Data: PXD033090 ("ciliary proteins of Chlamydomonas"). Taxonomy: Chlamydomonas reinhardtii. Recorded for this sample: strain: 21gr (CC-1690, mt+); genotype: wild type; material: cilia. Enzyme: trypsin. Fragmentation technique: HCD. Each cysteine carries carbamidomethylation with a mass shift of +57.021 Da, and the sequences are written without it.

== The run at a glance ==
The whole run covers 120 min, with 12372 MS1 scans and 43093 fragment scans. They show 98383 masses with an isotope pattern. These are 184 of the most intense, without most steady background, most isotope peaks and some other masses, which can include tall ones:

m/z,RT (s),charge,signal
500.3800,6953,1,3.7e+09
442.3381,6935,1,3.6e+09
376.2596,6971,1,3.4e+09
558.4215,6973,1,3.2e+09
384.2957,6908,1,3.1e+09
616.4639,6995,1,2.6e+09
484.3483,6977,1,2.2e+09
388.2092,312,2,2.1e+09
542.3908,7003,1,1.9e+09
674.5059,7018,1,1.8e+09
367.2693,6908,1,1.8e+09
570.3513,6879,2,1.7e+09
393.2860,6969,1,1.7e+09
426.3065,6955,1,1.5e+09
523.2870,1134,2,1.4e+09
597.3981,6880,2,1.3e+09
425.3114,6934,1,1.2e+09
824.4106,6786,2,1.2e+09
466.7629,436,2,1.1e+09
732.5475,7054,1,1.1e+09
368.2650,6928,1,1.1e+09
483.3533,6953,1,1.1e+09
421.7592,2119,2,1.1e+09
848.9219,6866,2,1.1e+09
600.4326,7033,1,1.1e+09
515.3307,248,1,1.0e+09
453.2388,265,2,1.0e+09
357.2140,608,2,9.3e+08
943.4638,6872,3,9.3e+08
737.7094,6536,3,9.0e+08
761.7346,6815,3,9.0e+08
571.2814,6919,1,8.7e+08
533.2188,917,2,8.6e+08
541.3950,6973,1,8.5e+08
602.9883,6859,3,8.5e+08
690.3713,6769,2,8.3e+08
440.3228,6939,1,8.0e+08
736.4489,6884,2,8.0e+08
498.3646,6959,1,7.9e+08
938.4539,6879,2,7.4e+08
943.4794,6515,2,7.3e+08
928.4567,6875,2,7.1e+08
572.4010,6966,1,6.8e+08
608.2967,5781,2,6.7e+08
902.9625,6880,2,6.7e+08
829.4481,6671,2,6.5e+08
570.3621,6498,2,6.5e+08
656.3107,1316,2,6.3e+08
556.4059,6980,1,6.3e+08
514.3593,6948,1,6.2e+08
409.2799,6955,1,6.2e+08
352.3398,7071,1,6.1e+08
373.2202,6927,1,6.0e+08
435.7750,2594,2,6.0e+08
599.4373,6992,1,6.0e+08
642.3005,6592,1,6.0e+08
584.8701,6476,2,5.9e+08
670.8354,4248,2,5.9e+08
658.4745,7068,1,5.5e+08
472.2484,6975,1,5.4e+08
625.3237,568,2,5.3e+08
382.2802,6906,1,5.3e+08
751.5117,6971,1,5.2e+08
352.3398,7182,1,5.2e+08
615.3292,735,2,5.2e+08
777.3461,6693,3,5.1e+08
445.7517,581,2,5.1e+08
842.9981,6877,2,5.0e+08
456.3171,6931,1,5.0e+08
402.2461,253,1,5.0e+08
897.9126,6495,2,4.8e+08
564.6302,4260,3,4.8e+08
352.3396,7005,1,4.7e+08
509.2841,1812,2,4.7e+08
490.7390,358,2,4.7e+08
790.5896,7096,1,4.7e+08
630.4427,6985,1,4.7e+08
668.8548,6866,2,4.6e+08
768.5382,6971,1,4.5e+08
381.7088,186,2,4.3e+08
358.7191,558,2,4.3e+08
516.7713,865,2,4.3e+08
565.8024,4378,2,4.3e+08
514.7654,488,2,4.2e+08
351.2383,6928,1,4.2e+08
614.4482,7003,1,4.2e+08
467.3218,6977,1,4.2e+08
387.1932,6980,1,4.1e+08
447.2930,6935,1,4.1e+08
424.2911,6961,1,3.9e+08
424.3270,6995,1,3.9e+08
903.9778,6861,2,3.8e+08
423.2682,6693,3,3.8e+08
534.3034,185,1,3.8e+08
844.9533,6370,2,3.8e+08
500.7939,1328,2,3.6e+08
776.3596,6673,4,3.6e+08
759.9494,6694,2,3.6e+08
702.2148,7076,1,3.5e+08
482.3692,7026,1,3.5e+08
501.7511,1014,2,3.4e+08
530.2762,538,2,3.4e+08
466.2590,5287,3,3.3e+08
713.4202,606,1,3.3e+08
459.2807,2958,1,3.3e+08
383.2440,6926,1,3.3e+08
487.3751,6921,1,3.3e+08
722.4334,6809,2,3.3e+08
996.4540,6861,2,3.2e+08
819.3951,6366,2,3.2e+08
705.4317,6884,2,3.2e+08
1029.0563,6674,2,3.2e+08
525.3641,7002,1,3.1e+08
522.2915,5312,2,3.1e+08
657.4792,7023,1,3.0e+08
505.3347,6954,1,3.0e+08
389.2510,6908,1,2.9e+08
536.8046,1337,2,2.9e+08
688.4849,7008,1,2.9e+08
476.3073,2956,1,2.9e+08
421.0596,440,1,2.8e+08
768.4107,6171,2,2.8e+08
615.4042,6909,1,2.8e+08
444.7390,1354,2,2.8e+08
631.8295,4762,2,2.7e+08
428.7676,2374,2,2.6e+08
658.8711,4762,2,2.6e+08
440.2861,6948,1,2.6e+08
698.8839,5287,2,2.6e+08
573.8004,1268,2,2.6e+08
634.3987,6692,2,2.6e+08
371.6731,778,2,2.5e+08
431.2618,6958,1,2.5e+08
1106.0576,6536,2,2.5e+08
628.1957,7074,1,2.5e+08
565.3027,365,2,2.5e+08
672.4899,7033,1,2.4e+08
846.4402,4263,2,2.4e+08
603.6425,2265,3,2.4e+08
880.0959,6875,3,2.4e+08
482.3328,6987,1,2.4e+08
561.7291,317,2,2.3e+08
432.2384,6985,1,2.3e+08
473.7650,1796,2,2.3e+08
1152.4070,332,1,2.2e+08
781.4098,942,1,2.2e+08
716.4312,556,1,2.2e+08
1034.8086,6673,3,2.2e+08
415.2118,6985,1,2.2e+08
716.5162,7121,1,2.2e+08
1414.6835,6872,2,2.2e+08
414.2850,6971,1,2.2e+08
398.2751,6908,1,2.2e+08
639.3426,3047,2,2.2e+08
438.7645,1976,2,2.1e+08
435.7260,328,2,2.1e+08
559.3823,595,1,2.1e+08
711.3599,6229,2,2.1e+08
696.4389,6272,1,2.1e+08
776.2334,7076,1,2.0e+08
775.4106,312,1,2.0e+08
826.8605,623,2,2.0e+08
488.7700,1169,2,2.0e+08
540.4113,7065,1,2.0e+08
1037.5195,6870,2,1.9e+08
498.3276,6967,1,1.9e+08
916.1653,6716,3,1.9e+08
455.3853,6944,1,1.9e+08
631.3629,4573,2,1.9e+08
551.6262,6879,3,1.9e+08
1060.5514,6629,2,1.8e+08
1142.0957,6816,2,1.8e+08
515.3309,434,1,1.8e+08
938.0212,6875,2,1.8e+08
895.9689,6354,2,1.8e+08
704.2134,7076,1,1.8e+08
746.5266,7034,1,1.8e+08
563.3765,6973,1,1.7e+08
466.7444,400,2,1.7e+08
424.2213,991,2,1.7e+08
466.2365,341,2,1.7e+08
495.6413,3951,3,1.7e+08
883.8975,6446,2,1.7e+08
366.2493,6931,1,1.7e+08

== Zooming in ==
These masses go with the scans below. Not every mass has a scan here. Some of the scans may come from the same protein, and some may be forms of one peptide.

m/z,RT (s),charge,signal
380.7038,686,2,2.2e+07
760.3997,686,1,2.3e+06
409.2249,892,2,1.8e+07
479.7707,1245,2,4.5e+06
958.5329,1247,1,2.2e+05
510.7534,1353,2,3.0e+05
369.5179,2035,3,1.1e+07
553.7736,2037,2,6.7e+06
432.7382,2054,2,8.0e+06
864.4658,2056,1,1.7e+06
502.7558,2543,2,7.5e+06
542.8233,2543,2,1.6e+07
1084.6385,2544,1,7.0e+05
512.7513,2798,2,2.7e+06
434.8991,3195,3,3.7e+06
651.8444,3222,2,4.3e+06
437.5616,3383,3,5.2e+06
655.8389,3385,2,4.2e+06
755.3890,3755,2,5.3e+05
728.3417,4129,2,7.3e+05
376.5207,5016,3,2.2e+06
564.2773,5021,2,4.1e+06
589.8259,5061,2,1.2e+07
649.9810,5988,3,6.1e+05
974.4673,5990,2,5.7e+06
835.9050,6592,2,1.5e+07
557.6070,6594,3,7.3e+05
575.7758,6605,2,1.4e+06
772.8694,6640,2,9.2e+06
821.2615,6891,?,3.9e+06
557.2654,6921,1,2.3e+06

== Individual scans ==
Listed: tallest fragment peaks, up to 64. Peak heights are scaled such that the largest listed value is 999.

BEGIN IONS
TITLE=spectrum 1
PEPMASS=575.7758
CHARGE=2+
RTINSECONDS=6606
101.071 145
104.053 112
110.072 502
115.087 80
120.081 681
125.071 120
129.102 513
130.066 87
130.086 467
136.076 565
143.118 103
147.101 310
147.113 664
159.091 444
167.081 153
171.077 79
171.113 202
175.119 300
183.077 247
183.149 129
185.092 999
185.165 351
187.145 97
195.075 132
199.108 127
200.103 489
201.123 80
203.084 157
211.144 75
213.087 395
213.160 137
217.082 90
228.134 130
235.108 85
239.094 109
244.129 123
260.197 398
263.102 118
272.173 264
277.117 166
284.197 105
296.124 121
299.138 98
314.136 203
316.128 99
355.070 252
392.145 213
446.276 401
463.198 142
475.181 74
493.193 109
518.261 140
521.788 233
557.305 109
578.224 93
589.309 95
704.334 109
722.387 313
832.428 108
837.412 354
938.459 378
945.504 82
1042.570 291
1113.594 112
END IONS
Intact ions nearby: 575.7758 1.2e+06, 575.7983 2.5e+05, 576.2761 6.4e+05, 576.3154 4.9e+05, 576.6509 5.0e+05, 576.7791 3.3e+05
Peak labels: 147.113 -> y1, 260.197 -> y2, 446.276 -> y3, 722.387 -> y5, 837.412 -> y6, 938.459 -> y7, 518.261 -> y8 2+, 213.087 -> b2, 314.136 -> b3, 129.102 -> y1-H2O, 130.086 -> y1-NH3, 557.305 -> y4-H2O, 195.075 -> b2-H2O, 296.124 -> b3-H2O, 185.092 -> a2, 171.113 -> internal-PT-CO, 199.108 -> internal-PT, 217.082 -> internal-TD, 235.108 -> internal-DF-CO, 263.102 -> internal-DF, 277.117 -> internal-FE, 316.128 -> internal-EW, 392.145 -> internal-DFE, 463.198 -> internal-FEW, 493.193 -> internal-TDFE, 578.224 -> internal-DFEW, 120.081 -> imm. F, 159.091 -> imm. W
Shortlist:
- DPTDFEWLK (confidence 0.99)
Source protein: Dynein gamma chain, flagellar outer arm (ODA2, Q39575)
Looks chimeric with: AQLVAMAPIKDEWVR/3 at m/z 576.32, with 175.119 -> y1, 200.103 -> b2, 589.309 -> y4, 704.334 -> y5, 832.428 -> y6, 1042.570 -> y8

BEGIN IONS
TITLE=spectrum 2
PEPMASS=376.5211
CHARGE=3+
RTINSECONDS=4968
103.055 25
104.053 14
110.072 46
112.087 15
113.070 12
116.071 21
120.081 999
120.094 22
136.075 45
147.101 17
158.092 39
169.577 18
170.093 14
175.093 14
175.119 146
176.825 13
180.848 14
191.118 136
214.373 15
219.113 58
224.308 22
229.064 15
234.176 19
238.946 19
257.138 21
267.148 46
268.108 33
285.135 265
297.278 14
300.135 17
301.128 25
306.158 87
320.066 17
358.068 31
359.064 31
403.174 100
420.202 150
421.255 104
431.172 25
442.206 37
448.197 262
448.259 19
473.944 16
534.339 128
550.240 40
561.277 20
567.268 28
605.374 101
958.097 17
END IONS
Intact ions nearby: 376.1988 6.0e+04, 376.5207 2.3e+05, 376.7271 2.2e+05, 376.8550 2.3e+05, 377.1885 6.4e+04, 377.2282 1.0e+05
Peak labels: 175.119 -> y1, 306.158 -> y2, 420.202 -> y3, 567.268 -> y4, 285.135 -> b2, 448.197 -> b3, 561.277 -> b4, 158.092 -> y1-NH3, 403.174 -> y3-NH3, 550.240 -> y4-NH3, 257.138 -> a2, 301.128 -> internal-HY, 104.053 -> imm. M, 110.072 -> imm. H, 112.087 -> imm. R-NH3, 120.081 -> imm. F, 136.075 -> imm. Y
Shortlist:
- FHYLFNMR (confidence 0.99)
Source protein: Dynein gamma chain, flagellar outer arm (ODA2, Q39575)

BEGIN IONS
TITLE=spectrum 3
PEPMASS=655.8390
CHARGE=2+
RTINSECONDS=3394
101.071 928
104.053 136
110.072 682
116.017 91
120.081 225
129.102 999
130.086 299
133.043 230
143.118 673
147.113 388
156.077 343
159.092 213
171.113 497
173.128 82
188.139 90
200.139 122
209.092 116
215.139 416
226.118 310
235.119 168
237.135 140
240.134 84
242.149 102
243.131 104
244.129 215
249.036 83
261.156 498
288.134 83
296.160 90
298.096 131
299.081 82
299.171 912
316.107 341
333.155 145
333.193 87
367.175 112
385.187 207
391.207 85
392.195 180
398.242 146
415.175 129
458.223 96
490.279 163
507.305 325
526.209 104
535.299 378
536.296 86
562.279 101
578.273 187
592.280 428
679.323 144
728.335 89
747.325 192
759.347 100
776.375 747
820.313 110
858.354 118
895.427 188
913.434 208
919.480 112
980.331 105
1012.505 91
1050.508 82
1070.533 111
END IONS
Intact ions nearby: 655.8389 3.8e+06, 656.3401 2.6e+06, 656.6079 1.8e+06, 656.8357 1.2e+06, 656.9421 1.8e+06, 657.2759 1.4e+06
Peak labels: 147.113 -> y1, 261.156 -> y2, 392.195 -> y3, 578.273 -> y4, 679.323 -> y5, 776.375 -> y6, 913.434 -> y7, 1012.505 -> y8, 171.113 -> b2, 299.171 -> b3, 398.242 -> b4, 535.299 -> b5, 919.480 -> b8, 1050.508 -> b9, 129.102 -> y1-H2O, 130.086 -> y1-NH3, 244.129 -> y2-NH3, 759.347 -> y6-NH3, 895.427 -> y7-H2O, 143.118 -> a2, 507.305 -> a5, 235.119 -> internal-HP, 237.135 -> internal-VH, 242.149 -> internal-LQ, 288.134 -> internal-TW, 367.175 -> internal-PTW-H2O, 385.187 -> internal-PTW, 101.071 -> imm. Q, 104.053 -> imm. M, 110.072 -> imm. H, 159.092 -> imm. W
Shortlist:
- GLQVHPTWMNK (confidence 0.99)
Source protein: Dynein gamma chain, flagellar outer arm (ODA2, Q39575)

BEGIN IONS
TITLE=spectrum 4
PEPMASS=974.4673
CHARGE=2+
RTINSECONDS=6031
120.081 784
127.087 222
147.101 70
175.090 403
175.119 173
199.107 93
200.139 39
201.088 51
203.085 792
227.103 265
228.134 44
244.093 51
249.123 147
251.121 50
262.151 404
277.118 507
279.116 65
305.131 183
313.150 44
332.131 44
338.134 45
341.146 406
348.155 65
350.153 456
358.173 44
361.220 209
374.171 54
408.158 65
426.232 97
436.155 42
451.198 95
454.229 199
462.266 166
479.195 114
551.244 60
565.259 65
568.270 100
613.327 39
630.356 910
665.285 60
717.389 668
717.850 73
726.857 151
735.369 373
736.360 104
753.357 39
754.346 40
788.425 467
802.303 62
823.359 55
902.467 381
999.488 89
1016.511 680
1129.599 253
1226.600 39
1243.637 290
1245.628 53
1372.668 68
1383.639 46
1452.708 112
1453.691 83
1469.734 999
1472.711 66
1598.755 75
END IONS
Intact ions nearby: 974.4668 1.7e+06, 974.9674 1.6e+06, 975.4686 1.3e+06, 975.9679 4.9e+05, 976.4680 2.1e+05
Peak labels: 175.119 -> y1, 262.151 -> y2, 361.220 -> y3, 462.266 -> y4, 630.356 -> y6, 717.389 -> y7, 788.425 -> y8, 902.467 -> y9, 1016.511 -> y10, 1129.599 -> y11, 1243.637 -> y12, 1372.668 -> y13, 1469.734 -> y14, 735.369 -> y14 2+, 203.085 -> b2, 350.153 -> b3, 479.195 -> b4, 613.327 -> y6-NH3, 999.488 -> y10-NH3, 1226.600 -> y12-NH3, 1452.708 -> y14-NH3, 726.857 -> y14-NH3 2+, 802.303 -> b7-NH3, 175.090 -> a2, 451.198 -> a4, 199.107 -> internal-EP-CO, 200.139 -> internal-NL-CO, 227.103 -> internal-EP, 228.134 -> internal-NL, 244.093 -> internal-EN, 249.123 -> internal-FE-CO, 251.121 -> internal-MF-CO, 277.118 -> internal-FE, 279.116 -> internal-MF, 341.146 -> internal-PEN, 374.171 -> internal-FEP, 408.158 -> internal-MFE, 454.229 -> internal-PENL, 568.270 -> internal-PENLN, 120.081 -> imm. F
Shortlist:
- AMFEPENLNNASPATVSR (confidence 0.99)
Source protein: Dynein gamma chain, flagellar outer arm (ODA2, Q39575)

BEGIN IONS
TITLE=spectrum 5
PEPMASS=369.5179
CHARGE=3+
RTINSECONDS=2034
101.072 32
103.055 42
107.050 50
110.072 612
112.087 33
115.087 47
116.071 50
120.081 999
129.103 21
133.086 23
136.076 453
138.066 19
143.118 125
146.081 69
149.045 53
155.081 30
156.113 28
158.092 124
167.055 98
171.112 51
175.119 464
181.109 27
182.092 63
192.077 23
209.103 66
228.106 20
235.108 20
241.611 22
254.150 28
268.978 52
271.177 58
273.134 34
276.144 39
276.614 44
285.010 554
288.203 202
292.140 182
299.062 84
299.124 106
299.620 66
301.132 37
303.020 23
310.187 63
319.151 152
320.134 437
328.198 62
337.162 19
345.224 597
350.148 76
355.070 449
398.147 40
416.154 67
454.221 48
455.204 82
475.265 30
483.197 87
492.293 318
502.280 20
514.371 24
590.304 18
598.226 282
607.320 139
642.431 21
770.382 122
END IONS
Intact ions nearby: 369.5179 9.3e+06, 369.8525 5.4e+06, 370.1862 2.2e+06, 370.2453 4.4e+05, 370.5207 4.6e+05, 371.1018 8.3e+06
Peak labels: 175.119 -> y1, 288.203 -> y2, 345.224 -> y3, 492.293 -> y4, 607.320 -> y5, 770.382 -> y6, 454.221 -> y7 2+, 337.162 -> b3, 158.092 -> y1-NH3, 271.177 -> y2-NH3, 328.198 -> y3-NH3, 475.265 -> y4-NH3, 182.092 -> b2-H2O, 319.151 -> b3-H2O, 320.134 -> b3-NH3, 483.197 -> b4-NH3, 241.611 -> b4-H2O 2+, 598.226 -> b5-NH3, 299.124 -> b5-H2O 2+, 299.620 -> b5-NH3 2+, 101.072 -> a1, 143.118 -> internal-GL-CO, 171.112 -> internal-GL, 181.109 -> internal-AH-CO, 209.103 -> internal-AH, 273.134 -> internal-HY-CO, 301.132 -> internal-HY, 416.154 -> internal-HYD, 110.072 -> imm. H, 112.087 -> imm. R-NH3, 120.081 -> imm. F, 136.076 -> imm. Y
Shortlist:
- QAHYDFGLR (confidence 0.99)
Source protein: Dynein gamma chain, flagellar outer arm (ODA2, Q39575)

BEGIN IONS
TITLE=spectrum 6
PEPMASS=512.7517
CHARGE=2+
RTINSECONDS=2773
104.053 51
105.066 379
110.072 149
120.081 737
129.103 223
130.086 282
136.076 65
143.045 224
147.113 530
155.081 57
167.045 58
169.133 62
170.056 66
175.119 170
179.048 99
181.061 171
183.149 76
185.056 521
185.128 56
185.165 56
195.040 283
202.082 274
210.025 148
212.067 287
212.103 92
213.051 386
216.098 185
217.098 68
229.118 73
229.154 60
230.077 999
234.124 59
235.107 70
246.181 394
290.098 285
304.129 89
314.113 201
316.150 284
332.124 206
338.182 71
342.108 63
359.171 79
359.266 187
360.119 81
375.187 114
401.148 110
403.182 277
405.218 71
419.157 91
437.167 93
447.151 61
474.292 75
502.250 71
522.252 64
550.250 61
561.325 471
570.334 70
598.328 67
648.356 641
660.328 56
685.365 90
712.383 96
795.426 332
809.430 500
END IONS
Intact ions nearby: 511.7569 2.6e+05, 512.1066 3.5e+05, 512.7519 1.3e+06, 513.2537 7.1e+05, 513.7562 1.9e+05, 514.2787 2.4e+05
Peak labels: 147.113 -> y1, 246.181 -> y2, 359.266 -> y3, 474.292 -> y4, 561.325 -> y5, 648.356 -> y6, 795.426 -> y7, 230.077 -> b2, 129.103 -> y1-H2O, 130.086 -> y1-NH3, 229.154 -> y2-NH3, 212.067 -> b2-H2O, 213.051 -> b2-NH3, 360.119 -> b3-NH3, 447.151 -> b4-NH3, 202.082 -> a2, 217.098 -> internal-FS-H2O, 229.118 -> internal-DL, 235.107 -> internal-FS, 290.098 -> internal-SSD, 316.150 -> internal-SDL, 403.182 -> internal-SSDL, 437.167 -> internal-FSSD, 120.081 -> imm. F
Shortlist:
- DNFSSDLVK (confidence 0.99)
Source protein: Dynein gamma chain, flagellar outer arm (ODA2, Q39575)

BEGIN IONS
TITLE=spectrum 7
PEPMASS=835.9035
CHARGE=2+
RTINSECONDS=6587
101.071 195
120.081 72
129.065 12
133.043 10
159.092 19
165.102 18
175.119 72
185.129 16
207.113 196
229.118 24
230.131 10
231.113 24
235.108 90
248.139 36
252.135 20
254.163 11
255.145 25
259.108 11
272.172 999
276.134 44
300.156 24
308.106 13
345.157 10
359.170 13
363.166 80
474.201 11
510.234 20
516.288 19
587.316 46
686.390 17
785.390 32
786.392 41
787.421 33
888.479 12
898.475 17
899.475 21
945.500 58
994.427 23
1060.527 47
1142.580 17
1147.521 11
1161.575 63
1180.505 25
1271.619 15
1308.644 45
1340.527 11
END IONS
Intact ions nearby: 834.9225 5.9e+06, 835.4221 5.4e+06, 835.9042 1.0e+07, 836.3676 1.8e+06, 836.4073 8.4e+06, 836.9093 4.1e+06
Peak labels: 175.119 -> y1, 272.172 -> y2, 587.316 -> y5, 686.390 -> y6, 888.479 -> y8, 945.500 -> y9, 1060.527 -> y10, 1161.575 -> y11, 1308.644 -> y12, 235.108 -> b2, 363.166 -> b3, 510.234 -> b4, 254.163 -> y2-H2O, 255.145 -> y2-NH3, 345.157 -> b3-H2O, 207.113 -> a2, 229.118 -> internal-LD, 248.139 -> internal-FQ-CO, 276.134 -> internal-FQ, 101.071 -> imm. Q, 120.081 -> imm. F
Shortlist:
- SFQFTDGTTVSLDPR (confidence 0.99)
Source protein: Dynein gamma chain, flagellar outer arm (ODA2, Q39575)

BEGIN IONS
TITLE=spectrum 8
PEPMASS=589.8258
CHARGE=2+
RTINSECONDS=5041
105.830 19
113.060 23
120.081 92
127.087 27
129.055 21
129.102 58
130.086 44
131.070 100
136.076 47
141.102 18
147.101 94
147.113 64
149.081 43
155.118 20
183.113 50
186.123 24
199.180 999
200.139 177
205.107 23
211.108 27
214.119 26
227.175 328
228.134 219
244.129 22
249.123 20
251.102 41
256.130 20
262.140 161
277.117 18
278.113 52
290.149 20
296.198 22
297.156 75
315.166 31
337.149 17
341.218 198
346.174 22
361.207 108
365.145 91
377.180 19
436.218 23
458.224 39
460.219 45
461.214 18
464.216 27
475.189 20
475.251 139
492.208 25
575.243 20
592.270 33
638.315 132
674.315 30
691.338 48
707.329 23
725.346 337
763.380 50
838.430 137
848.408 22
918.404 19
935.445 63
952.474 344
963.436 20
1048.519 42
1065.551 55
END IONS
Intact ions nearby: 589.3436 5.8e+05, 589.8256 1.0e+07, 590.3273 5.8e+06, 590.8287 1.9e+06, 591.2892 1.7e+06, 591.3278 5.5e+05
Peak labels: 147.113 -> y1, 262.140 -> y2, 361.207 -> y3, 475.251 -> y4, 638.315 -> y5, 725.346 -> y6, 838.430 -> y7, 952.474 -> y8, 1065.551 -> y9, 227.175 -> b2, 341.218 -> b3, 129.102 -> y1-H2O, 130.086 -> y1-NH3, 244.129 -> y2-H2O, 458.224 -> y4-NH3, 707.329 -> y6-H2O, 935.445 -> y8-NH3, 199.180 -> a2, 186.123 -> internal-NV-CO, 200.139 -> internal-LN-CO, 214.119 -> internal-NV, 228.134 -> internal-LN, 251.102 -> internal-SY, 278.113 -> internal-YN, 297.156 -> internal-NLS-H2O, 315.166 -> internal-NLS, 365.145 -> internal-SYN, 377.180 -> internal-YNV, 464.216 -> internal-SYNV, 492.208 -> internal-YNVD, 136.076 -> imm. Y
Shortlist:
- LLNLSYNVDK (confidence 0.99)
Source protein: Dynein gamma chain, flagellar outer arm (ODA2, Q39575)

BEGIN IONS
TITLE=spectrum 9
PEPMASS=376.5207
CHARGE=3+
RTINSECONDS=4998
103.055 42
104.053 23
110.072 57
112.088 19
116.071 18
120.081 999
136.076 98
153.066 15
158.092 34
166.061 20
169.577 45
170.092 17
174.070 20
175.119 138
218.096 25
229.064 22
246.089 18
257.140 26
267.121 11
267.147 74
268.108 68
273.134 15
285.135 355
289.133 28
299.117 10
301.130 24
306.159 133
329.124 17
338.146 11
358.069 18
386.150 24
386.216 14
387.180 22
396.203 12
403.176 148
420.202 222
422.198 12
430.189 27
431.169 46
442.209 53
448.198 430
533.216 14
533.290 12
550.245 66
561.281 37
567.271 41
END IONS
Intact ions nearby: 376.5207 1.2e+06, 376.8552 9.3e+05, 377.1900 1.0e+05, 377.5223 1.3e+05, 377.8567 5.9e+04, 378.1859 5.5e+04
Same precursor as scan 2. Shared peaks include that scan's b2, b3, b4, y1, y2, y3 and y4.
Peak labels: 175.119 -> y1, 306.159 -> y2, 420.202 -> y3, 567.271 -> y4, 285.135 -> b2, 448.198 -> b3, 561.281 -> b4, 158.092 -> y1-NH3, 289.133 -> y2-NH3, 403.176 -> y3-NH3, 550.245 -> y4-NH3, 267.121 -> b2-H2O, 430.189 -> b3-H2O, 257.140 -> a2, 533.290 -> a4, 218.096 -> internal-NM-CO, 246.089 -> internal-NM, 273.134 -> internal-HY-CO, 301.130 -> internal-HY, 104.053 -> imm. M, 110.072 -> imm. H, 112.088 -> imm. R-NH3, 120.081 -> imm. F, 136.076 -> imm. Y
Shortlist:
- FHYLFNMR (confidence 0.99)
Source protein: Dynein gamma chain, flagellar outer arm (ODA2, Q39575)

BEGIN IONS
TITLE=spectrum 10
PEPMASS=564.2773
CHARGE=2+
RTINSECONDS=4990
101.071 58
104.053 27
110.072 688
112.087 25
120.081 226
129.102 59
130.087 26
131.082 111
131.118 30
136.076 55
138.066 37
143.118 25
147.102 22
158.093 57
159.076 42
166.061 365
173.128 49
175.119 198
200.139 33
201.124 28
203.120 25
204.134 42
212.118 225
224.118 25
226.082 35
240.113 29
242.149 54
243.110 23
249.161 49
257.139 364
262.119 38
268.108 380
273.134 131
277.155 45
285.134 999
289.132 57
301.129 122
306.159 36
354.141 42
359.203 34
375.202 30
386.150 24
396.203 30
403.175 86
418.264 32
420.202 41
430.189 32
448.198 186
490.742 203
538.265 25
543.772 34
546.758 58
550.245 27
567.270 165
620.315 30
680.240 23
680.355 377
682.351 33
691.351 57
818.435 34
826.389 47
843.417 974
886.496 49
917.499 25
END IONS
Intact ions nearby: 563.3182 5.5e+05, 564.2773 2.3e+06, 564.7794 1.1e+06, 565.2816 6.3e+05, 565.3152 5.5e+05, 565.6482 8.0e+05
Same neutral mass as scan 9, at another charge and at about the same time. The peaks in common include that scan's b2, b3, y1, y2, y3 and y4.
Peak labels: 175.119 -> y1, 306.159 -> y2, 420.202 -> y3, 567.270 -> y4, 680.355 -> y5, 843.417 -> y6, 490.742 -> y7 2+, 285.134 -> b2, 448.198 -> b3, 158.093 -> y1-NH3, 289.132 -> y2-NH3, 403.175 -> y3-NH3, 550.245 -> y4-NH3, 826.389 -> y6-NH3, 430.189 -> b3-H2O, 257.139 -> a2, 249.161 -> internal-YL-CO, 262.119 -> internal-FN, 273.134 -> internal-HY-CO, 277.155 -> internal-YL, 301.129 -> internal-HY, 375.202 -> internal-LFN, 538.265 -> internal-YLFN, 104.053 -> imm. M, 110.072 -> imm. H, 112.087 -> imm. R-NH3, 120.081 -> imm. F, 136.076 -> imm. Y
Shortlist:
- FHYLFNMR (confidence 0.99)
Source protein: Dynein gamma chain, flagellar outer arm (ODA2, Q39575)

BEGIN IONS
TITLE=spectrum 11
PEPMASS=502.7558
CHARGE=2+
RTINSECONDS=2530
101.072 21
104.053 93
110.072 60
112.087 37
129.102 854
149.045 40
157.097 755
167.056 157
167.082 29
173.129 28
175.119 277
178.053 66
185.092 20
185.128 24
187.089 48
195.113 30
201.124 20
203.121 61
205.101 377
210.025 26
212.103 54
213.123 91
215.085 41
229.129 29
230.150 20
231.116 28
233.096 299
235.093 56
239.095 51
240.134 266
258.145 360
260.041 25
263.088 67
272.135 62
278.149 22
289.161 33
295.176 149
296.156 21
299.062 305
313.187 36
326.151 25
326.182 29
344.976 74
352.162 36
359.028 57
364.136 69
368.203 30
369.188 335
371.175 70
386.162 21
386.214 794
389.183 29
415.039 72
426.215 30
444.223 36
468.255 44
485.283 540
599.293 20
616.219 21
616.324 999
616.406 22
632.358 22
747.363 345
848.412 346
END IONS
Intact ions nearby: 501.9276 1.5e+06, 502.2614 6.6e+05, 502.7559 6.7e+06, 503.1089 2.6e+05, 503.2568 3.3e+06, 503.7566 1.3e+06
Peak labels: 175.119 -> y1, 289.161 -> y2, 386.214 -> y3, 485.283 -> y4, 616.324 -> y5, 747.363 -> y6, 848.412 -> y7, 157.097 -> b2, 258.145 -> b3, 389.183 -> b4, 272.135 -> y2-NH3, 368.203 -> y3-H2O, 369.188 -> y3-NH3, 468.255 -> y4-NH3, 599.293 -> y5-NH3, 240.134 -> b3-H2O, 371.175 -> b4-H2O, 129.102 -> a2, 230.150 -> a3, 173.129 -> internal-VT-CO, 201.124 -> internal-VT, 203.121 -> internal-MV-CO, 205.101 -> internal-TM-CO, 212.103 -> internal-PN, 215.085 -> internal-TM-H2O, 231.116 -> internal-MV, 233.096 -> internal-TM, 235.093 -> internal-MM-CO, 263.088 -> internal-MM, 364.136 -> internal-TMM, 104.053 -> imm. M, 112.087 -> imm. R-NH3
Shortlist:
- GVTMMVPNR (confidence 0.99)
Source protein: Dynein gamma chain, flagellar outer arm (ODA2, Q39575)

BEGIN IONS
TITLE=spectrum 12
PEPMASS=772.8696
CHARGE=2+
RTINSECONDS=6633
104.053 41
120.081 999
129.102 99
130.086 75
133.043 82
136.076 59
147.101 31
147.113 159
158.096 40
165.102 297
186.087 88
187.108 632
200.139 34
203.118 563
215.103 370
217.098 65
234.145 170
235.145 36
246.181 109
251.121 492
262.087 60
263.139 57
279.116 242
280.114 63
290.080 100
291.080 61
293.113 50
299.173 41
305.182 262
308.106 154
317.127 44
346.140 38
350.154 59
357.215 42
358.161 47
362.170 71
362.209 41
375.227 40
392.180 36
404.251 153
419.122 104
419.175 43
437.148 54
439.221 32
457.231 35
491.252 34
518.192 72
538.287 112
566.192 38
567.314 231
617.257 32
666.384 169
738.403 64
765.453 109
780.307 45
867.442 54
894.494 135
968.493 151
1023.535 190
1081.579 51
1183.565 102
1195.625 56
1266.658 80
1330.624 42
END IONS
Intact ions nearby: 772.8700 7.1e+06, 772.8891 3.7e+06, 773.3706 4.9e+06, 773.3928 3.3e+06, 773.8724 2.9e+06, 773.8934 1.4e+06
Peak labels: 147.113 -> y1, 234.145 -> y2, 305.182 -> y3, 404.251 -> y4, 567.314 -> y5, 666.384 -> y6, 765.453 -> y7, 894.494 -> y8, 1023.535 -> y9, 1183.565 -> y10, 1330.624 -> y11, 215.103 -> b2, 362.170 -> b3, 129.102 -> y1-H2O, 130.086 -> y1-NH3, 187.108 -> a2, 235.145 -> internal-VY-CO, 262.087 -> internal-CE-CO, 263.139 -> internal-VY, 290.080 -> internal-CE, 308.106 -> internal-FC, 358.161 -> internal-EEV, 362.209 -> internal-VVY, 419.122 -> internal-CEE, 437.148 -> internal-FCE, 457.231 -> internal-EEVV, 491.252 -> internal-EVVY, 518.192 -> internal-CEEV, 566.192 -> internal-FCEE, 120.081 -> imm. F, 133.043 -> imm. C(cam), 136.076 -> imm. Y
Shortlist:
- DVFCEEVVYVASK (confidence 0.99)
Source protein: Dynein gamma chain, flagellar outer arm (ODA2, Q39575)
Looks chimeric with: FMANLTETVYEVK/2 at m/z 772.89, with 246.181 -> y2, 279.116 -> b2, 350.154 -> b3, 538.287 -> y4, 738.403 -> y6, 867.442 -> y7, 968.493 -> y8, 1081.579 -> y9, 1195.625 -> y10, 1266.658 -> y11

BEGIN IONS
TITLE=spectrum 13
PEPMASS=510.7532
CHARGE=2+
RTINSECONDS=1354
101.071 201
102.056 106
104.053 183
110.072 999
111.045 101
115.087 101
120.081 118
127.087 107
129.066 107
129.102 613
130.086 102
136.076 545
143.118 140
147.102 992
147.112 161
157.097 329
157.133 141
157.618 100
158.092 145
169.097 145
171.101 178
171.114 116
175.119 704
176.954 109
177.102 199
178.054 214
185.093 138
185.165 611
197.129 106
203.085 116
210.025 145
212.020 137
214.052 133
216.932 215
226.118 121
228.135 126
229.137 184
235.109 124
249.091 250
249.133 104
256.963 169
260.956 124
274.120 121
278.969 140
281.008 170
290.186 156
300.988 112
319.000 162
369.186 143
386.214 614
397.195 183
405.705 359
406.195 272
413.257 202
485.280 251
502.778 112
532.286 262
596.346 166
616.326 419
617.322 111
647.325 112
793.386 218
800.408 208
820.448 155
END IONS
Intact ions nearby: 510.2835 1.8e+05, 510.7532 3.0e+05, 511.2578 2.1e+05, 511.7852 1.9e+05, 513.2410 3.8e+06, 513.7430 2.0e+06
Relative to scan 11, this peptide measures about 15.99 Da heavier. Shared peaks include that scan's b2, y1, y3, y4 and y5.
Peak labels: 175.119 -> y1, 386.214 -> y3, 485.280 -> y4, 616.326 -> y5, 157.097 -> b2, 158.092 -> y1-NH3, 369.186 -> y3-NH3, 800.408 -> y7-CH4SO, 129.102 -> a2, 104.053 -> imm. M
Shortlist:
- GVTM[Oxidation]MVPNR (confidence 0.98)
Source protein: Dynein gamma chain, flagellar outer arm (ODA2, Q39575)

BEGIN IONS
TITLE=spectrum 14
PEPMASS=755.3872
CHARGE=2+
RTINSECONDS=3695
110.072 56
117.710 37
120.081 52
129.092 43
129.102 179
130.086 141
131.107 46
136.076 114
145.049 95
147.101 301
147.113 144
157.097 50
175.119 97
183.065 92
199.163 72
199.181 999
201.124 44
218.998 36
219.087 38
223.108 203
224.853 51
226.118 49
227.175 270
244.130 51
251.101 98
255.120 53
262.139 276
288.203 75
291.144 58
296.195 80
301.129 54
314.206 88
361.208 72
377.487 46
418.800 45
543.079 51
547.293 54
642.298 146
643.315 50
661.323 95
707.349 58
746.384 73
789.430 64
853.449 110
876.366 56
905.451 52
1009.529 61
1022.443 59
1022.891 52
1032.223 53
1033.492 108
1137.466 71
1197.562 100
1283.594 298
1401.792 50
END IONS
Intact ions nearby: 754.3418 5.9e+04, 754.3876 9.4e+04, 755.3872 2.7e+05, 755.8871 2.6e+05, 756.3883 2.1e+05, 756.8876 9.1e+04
Peak labels: 147.113 -> y1, 262.139 -> y2, 361.208 -> y3, 547.293 -> y4, 661.323 -> y5, 789.430 -> y6, 1033.492 -> y8, 1283.594 -> y10, 642.298 -> y10 2+, 227.175 -> b2, 314.206 -> b3, 129.102 -> y1-H2O, 130.086 -> y1-NH3, 244.130 -> y2-H2O, 643.315 -> y5-H2O, 296.195 -> b3-H2O, 199.181 -> a2, 746.384 -> p-H2O 2+, 201.124 -> internal-IS, 223.108 -> internal-SY-CO, 251.101 -> internal-SY, 301.129 -> internal-NW, 136.076 -> imm. Y
Shortlist:
- LISYEDKNWVDK (confidence 0.99)
Source protein: Dynein gamma chain, flagellar outer arm (ODA2, Q39575)

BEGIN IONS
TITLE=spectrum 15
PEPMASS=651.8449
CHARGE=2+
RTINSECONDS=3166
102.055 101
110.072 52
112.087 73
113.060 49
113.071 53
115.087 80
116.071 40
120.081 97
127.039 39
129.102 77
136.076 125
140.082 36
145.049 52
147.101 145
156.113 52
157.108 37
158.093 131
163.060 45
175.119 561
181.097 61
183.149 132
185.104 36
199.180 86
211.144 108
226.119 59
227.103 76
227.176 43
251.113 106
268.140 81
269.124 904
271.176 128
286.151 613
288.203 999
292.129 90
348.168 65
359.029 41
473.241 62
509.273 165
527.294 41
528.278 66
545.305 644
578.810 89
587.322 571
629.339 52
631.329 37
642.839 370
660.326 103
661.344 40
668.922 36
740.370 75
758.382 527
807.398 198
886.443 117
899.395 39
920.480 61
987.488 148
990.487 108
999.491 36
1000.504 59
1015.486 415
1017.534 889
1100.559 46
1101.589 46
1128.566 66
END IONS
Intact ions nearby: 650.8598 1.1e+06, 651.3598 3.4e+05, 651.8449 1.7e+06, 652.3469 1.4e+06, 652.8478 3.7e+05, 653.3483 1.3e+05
Peak labels: 175.119 -> y1, 288.203 -> y2, 545.305 -> y4, 660.326 -> y5, 807.398 -> y6, 920.480 -> y7, 1017.534 -> y8, 509.273 -> y8 2+, 587.322 -> y9 2+, 286.151 -> b2, 758.382 -> b6, 886.443 -> b7, 1015.486 -> b8, 1128.566 -> b9, 157.108 -> y1-H2O, 158.093 -> y1-NH3, 271.176 -> y2-NH3, 527.294 -> y4-H2O, 528.278 -> y4-NH3, 1000.504 -> y8-NH3, 578.810 -> y9-NH3 2+, 268.140 -> b2-H2O, 269.124 -> b2-NH3, 740.370 -> b6-H2O, 102.055 -> a1, 987.488 -> a8, 642.839 -> p-H2O 2+, 183.149 -> internal-PL-CO, 211.144 -> internal-PL, 473.241 -> internal-PLFD, 112.087 -> imm. R-NH3, 120.081 -> imm. F
Shortlist:
- ERPLFDQELR (confidence 0.99)
Source protein: Dynein gamma chain, flagellar outer arm (ODA2, Q39575)

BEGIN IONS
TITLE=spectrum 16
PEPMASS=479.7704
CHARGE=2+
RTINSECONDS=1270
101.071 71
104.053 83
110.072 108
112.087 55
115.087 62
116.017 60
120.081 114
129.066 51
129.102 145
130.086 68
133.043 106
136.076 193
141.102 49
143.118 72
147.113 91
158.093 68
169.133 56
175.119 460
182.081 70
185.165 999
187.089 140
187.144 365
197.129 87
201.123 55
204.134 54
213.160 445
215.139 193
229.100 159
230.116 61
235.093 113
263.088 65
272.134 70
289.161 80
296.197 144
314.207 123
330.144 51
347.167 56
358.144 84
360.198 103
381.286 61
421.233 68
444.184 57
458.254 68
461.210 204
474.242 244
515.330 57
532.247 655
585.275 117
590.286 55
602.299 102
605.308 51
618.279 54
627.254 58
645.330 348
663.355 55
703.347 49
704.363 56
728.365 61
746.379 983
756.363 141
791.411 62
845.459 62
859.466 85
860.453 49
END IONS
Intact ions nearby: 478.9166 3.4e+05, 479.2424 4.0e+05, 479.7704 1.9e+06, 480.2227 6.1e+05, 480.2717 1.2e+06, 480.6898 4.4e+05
Peak labels: 175.119 -> y1, 347.167 -> y3, 461.210 -> y4, 532.247 -> y5, 645.330 -> y6, 746.379 -> y7, 859.466 -> y8, 213.160 -> b2, 314.207 -> b3, 158.093 -> y1-NH3, 272.134 -> y2-H2O, 330.144 -> y3-NH3, 444.184 -> y4-NH3, 728.365 -> y7-H2O, 421.233 -> y8-H2O 2+, 296.197 -> b3-H2O, 185.165 -> a2, 187.144 -> internal-LT-CO, 197.129 -> internal-LT-H2O, 215.139 -> internal-LT, 112.087 -> imm. R-NH3
Shortlist:
- VLTLANGDR (confidence 0.99)
Source protein: Dynein gamma chain, flagellar outer arm (ODA2, Q39575)

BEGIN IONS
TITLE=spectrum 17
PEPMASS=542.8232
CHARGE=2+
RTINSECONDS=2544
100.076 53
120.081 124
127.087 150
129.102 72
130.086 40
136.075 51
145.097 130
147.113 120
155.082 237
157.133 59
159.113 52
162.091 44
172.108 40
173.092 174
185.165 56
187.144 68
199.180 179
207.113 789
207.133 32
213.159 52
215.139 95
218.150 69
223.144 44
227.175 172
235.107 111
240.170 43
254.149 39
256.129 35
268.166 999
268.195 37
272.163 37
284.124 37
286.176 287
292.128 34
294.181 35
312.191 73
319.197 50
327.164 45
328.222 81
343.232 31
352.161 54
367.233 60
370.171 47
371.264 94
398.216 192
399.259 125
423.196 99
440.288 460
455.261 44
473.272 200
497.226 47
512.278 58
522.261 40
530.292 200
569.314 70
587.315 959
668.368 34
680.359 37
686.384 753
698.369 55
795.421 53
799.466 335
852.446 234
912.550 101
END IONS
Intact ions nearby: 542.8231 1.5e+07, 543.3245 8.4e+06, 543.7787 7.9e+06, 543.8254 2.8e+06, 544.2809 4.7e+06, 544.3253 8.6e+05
Peak labels: 147.113 -> y1, 218.150 -> y2, 319.197 -> y3, 473.272 -> y5, 530.292 -> y6, 587.315 -> y7, 686.384 -> y8, 799.466 -> y9, 912.550 -> y10, 173.092 -> b2, 286.176 -> b3, 399.259 -> b4, 129.102 -> y1-H2O, 130.086 -> y1-NH3, 455.261 -> y5-H2O, 512.278 -> y6-H2O, 668.368 -> y8-H2O, 155.082 -> b2-H2O, 268.166 -> b3-H2O, 145.097 -> a2, 371.264 -> a4, 185.165 -> internal-LV-CO, 187.144 -> internal-TL-CO, 199.180 -> internal-LL-CO, 213.159 -> internal-LV, 215.139 -> internal-TL, 227.175 -> internal-LL, 256.129 -> internal-PGT, 327.164 -> internal-PGTA, 328.222 -> internal-TLL
Shortlist:
- ATLLVGGPGTAK (confidence 0.99)
Source protein: Dynein gamma chain, flagellar outer arm (ODA2, Q39575)
Looks chimeric with: SFGPEEPPVK/2 at m/z 543.78, with 235.107 -> b2, 292.128 -> b3, 343.232 -> y3, 440.288 -> y4, 698.369 -> y6, 795.421 -> y7, 852.446 -> y8

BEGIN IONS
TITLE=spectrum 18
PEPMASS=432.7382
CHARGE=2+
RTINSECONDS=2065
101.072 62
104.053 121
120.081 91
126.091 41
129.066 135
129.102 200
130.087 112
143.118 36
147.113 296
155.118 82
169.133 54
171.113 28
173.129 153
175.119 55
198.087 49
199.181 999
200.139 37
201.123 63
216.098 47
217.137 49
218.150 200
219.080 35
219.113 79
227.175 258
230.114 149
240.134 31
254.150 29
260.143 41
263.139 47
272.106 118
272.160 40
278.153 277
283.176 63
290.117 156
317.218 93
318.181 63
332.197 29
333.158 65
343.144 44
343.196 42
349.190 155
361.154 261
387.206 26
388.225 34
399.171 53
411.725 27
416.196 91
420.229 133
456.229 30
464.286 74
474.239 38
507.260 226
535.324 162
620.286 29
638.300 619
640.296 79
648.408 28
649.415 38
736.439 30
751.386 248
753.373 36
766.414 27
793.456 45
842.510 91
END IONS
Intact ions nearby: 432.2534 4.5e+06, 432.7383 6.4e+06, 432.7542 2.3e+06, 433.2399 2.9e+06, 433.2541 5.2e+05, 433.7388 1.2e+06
Peak labels: 147.113 -> y1, 278.153 -> y2, 349.190 -> y3, 420.229 -> y4, 507.260 -> y5, 638.300 -> y6, 751.386 -> y7, 227.175 -> b2, 129.102 -> y1-H2O, 130.087 -> y1-NH3, 260.143 -> y2-H2O, 620.286 -> y6-H2O, 199.181 -> a2, 219.080 -> internal-MS, 230.114 -> internal-SAA, 272.106 -> internal-MSA-H2O, 290.117 -> internal-MSA, 361.154 -> internal-MSAA, 104.053 -> imm. M
Shortlist:
- ILMSAAMK (confidence 0.99)
Source protein: Dynein gamma chain, flagellar outer arm (ODA2, Q39575)
Looks chimeric with: AGSLAFVAK/2 at m/z 432.25, with 129.066 -> b2, 216.098 -> b3, 218.150 -> y2, 317.218 -> y3, 464.286 -> y4, 535.324 -> y5, 648.408 -> y6

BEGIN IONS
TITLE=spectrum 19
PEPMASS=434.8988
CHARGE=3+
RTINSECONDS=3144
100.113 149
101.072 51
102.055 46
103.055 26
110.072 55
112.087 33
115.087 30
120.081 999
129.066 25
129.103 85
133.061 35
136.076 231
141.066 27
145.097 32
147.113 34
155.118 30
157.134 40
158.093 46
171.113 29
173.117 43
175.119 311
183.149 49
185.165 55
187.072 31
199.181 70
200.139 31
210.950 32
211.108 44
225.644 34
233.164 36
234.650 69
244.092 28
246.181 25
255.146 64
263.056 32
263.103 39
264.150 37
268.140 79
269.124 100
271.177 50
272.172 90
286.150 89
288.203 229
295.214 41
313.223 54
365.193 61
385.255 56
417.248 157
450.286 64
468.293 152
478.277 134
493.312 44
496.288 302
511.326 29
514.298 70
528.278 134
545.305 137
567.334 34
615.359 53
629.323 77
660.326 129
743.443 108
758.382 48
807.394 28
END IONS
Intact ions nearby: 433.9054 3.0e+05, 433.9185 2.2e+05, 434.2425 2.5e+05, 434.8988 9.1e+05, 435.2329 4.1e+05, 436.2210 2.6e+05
The same neutral mass as scan 15, at another charge and at about the same time. Recurring here: scan 15's b2, b6, y1, y2, y4, y5 and y6.
Peak labels: 175.119 -> y1, 288.203 -> y2, 417.248 -> y3, 545.305 -> y4, 660.326 -> y5, 807.394 -> y6, 286.150 -> b2, 496.288 -> b4, 758.382 -> b6, 158.093 -> y1-NH3, 271.177 -> y2-NH3, 528.278 -> y4-NH3, 264.150 -> y4-H2O 2+, 268.140 -> b2-H2O, 269.124 -> b2-NH3, 365.193 -> b3-H2O, 478.277 -> b4-H2O, 102.055 -> a1, 468.293 -> a4, 244.092 -> internal-DQ, 263.103 -> internal-FD, 101.072 -> imm. Q, 112.087 -> imm. R-NH3, 120.081 -> imm. F
Shortlist:
- ERPLFDQELR (confidence 0.99)
Source protein: Dynein gamma chain, flagellar outer arm (ODA2, Q39575)

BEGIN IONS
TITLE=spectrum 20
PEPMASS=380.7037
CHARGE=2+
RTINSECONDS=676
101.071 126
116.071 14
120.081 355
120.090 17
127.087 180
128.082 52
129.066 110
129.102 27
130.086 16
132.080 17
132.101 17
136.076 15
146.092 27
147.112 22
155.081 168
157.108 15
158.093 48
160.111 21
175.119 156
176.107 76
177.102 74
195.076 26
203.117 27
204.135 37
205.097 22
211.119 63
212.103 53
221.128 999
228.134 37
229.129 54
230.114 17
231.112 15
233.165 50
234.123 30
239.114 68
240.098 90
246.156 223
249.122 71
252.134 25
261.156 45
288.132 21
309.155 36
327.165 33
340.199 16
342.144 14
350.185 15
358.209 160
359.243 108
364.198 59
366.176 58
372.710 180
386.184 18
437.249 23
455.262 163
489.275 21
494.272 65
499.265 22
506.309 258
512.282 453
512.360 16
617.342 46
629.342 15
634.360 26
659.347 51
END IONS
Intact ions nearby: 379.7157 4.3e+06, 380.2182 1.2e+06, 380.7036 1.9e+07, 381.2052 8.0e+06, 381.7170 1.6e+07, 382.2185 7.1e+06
Peak labels: 147.112 -> y1, 204.135 -> y2, 261.156 -> y3, 358.209 -> y4, 455.262 -> y5, 228.134 -> y5 2+, 512.282 -> y6, 659.347 -> y7, 249.122 -> b2, 129.102 -> y1-H2O, 130.086 -> y1-NH3, 340.199 -> y4-H2O, 231.112 -> b2-H2O, 288.132 -> b3-H2O, 221.128 -> a2, 127.087 -> internal-GP-CO, 155.081 -> internal-GP, 177.102 -> internal-FG-CO, 205.097 -> internal-FG, 212.103 -> internal-PGG, 252.134 -> internal-GPP, 309.155 -> internal-GPPG, 120.081 -> imm. F
Shortlist:
- TFGPPGGK (confidence 0.99)
Source protein: Dynein gamma chain, flagellar outer arm (ODA2, Q39575)

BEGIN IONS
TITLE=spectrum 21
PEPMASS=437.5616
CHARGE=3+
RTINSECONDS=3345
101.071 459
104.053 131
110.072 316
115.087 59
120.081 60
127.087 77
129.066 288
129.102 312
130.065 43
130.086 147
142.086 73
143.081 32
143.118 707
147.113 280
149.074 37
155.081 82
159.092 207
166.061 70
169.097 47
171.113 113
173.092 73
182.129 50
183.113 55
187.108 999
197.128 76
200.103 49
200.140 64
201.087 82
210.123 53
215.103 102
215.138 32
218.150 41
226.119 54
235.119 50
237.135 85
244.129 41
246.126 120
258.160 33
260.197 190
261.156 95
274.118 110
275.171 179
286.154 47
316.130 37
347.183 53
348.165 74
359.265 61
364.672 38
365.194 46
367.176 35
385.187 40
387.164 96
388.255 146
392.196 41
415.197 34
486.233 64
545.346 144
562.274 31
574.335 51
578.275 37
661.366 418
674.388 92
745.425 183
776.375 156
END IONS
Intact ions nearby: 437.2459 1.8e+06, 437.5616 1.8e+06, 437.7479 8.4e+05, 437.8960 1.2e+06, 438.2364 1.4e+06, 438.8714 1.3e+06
Same neutral mass as scan 3, in a different charge state. Recurring here: scan 3's b2, y1, y2, y3, y4 and y6.
Peak labels: 147.113 -> y1, 261.156 -> y2, 392.196 -> y3, 578.275 -> y4, 776.375 -> y6, 171.113 -> b2, 129.102 -> y1-H2O, 130.086 -> y1-NH3, 244.129 -> y2-NH3, 562.274 -> y9-NH3 2+, 143.118 -> a2, 365.194 -> internal-QVH, 367.176 -> internal-PTW-H2O, 385.187 -> internal-PTW, 101.071 -> imm. Q, 104.053 -> imm. M, 110.072 -> imm. H, 159.092 -> imm. W
Shortlist:
- GLQVHPTWMNK (confidence 0.99)
Source protein: Dynein gamma chain, flagellar outer arm (ODA2, Q39575)

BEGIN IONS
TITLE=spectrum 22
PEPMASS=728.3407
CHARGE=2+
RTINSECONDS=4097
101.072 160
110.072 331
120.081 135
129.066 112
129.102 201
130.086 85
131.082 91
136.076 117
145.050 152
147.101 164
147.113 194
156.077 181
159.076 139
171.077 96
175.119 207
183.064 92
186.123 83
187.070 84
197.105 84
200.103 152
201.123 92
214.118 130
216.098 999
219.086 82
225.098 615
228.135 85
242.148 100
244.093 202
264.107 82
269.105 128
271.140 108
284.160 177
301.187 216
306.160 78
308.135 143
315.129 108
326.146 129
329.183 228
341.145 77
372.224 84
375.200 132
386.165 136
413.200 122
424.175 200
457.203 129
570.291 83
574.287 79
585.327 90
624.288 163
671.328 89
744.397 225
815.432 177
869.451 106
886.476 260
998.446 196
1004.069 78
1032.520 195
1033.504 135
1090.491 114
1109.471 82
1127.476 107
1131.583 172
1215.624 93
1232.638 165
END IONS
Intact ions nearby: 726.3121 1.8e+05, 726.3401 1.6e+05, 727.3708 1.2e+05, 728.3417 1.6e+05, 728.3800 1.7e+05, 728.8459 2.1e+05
Peak labels: 156.077 -> y1, 424.175 -> y3, 624.288 -> y5, 998.446 -> y8, 1127.476 -> y9, 216.098 -> b2, 329.183 -> b3, 1032.520 -> b9, 269.105 -> y2-H2O, 1109.471 -> y9-H2O, 301.187 -> a3, 110.072 -> imm. H
Shortlist:
- TNLETCITVHMH (confidence 0.99)
Source protein: Dynein gamma chain, flagellar outer arm (ODA2, Q39575)

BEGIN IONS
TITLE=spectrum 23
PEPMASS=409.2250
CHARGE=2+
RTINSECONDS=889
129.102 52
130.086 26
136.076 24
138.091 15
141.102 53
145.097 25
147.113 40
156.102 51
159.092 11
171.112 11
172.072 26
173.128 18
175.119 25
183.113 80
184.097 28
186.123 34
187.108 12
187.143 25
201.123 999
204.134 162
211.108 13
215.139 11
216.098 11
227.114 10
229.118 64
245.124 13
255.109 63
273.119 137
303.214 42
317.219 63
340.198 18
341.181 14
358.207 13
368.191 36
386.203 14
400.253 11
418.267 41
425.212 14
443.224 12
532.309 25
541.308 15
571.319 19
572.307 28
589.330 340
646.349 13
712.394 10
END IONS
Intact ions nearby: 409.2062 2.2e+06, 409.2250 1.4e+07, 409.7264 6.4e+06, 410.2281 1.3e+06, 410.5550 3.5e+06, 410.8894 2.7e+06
Peak labels: 147.113 -> y1, 204.134 -> y2, 317.219 -> y3, 418.267 -> y4, 532.309 -> y5, 589.330 -> y6, 229.118 -> b2, 129.102 -> y1-H2O, 130.086 -> y1-NH3, 186.123 -> y2-H2O, 187.108 -> y2-NH3, 400.253 -> y4-H2O, 571.319 -> y6-H2O, 572.307 -> y6-NH3, 211.108 -> b2-H2O, 201.123 -> a2, 171.112 -> internal-LG, 172.072 -> internal-GN, 187.143 -> internal-TL-CO, 215.139 -> internal-TL, 216.098 -> internal-NT, 255.109 -> internal-GNT-H2O, 273.119 -> internal-GNT, 386.203 -> internal-LGNT
Shortlist:
- DLGNTLGK (confidence 0.99)
Source protein: Dynein gamma chain, flagellar outer arm (ODA2, Q39575)

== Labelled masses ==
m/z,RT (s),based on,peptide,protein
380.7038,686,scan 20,TFGPPGGK,ODA2
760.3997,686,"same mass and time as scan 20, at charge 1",TFGPPGGK,ODA2
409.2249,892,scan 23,DLGNTLGK,ODA2
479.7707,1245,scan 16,VLTLANGDR,ODA2
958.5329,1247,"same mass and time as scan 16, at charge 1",VLTLANGDR,ODA2
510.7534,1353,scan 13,GVTM[Oxidation]MVPNR,ODA2
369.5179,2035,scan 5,QAHYDFGLR,ODA2
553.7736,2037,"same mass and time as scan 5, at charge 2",QAHYDFGLR,ODA2
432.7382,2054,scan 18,ILMSAAMK,ODA2
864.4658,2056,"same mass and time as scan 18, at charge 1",ILMSAAMK,ODA2
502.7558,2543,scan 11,GVTMMVPNR,ODA2
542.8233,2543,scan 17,ATLLVGGPGTAK,ODA2
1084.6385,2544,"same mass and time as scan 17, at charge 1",ATLLVGGPGTAK,ODA2
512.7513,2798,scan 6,DNFSSDLVK,ODA2
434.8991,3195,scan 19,ERPLFDQELR,ODA2
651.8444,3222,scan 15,ERPLFDQELR,ODA2
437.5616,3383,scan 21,GLQVHPTWMNK,ODA2
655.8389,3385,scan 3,GLQVHPTWMNK,ODA2
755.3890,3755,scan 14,LISYEDKNWVDK,ODA2
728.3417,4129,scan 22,TNLETCITVHMH,ODA2
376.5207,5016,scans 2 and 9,FHYLFNMR,ODA2
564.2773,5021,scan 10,FHYLFNMR,ODA2
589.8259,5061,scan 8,LLNLSYNVDK,ODA2
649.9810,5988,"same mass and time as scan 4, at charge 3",AMFEPENLNNASPATVSR,ODA2
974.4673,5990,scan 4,AMFEPENLNNASPATVSR,ODA2
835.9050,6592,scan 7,SFQFTDGTTVSLDPR,ODA2
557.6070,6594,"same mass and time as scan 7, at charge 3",SFQFTDGTTVSLDPR,ODA2
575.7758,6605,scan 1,DPTDFEWLK,ODA2
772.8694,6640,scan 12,DVFCEEVVYVASK,ODA2
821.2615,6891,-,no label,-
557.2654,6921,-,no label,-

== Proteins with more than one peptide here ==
- Scans 1, 2, 3, 4, 5, 6, 7, 8, 9, 10, 11, 12, 13, 14, 15, 16, 17, 18, 19, 20, 21, 22 and 23: 18 peptides of Dynein gamma chain, flagellar outer arm (ODA2, Q39575). These scans cover residues 1723-1734, 1749-1757, 1831-1838, 1900-1914, 1941-1949, 1986-1994, 2071-2081, 2194-2228, 2336-2345, 2410-2431, 2478-2485, 2588-2600, 2623-2630, 2684-2695 and 2703-2711 of its 4485 residues.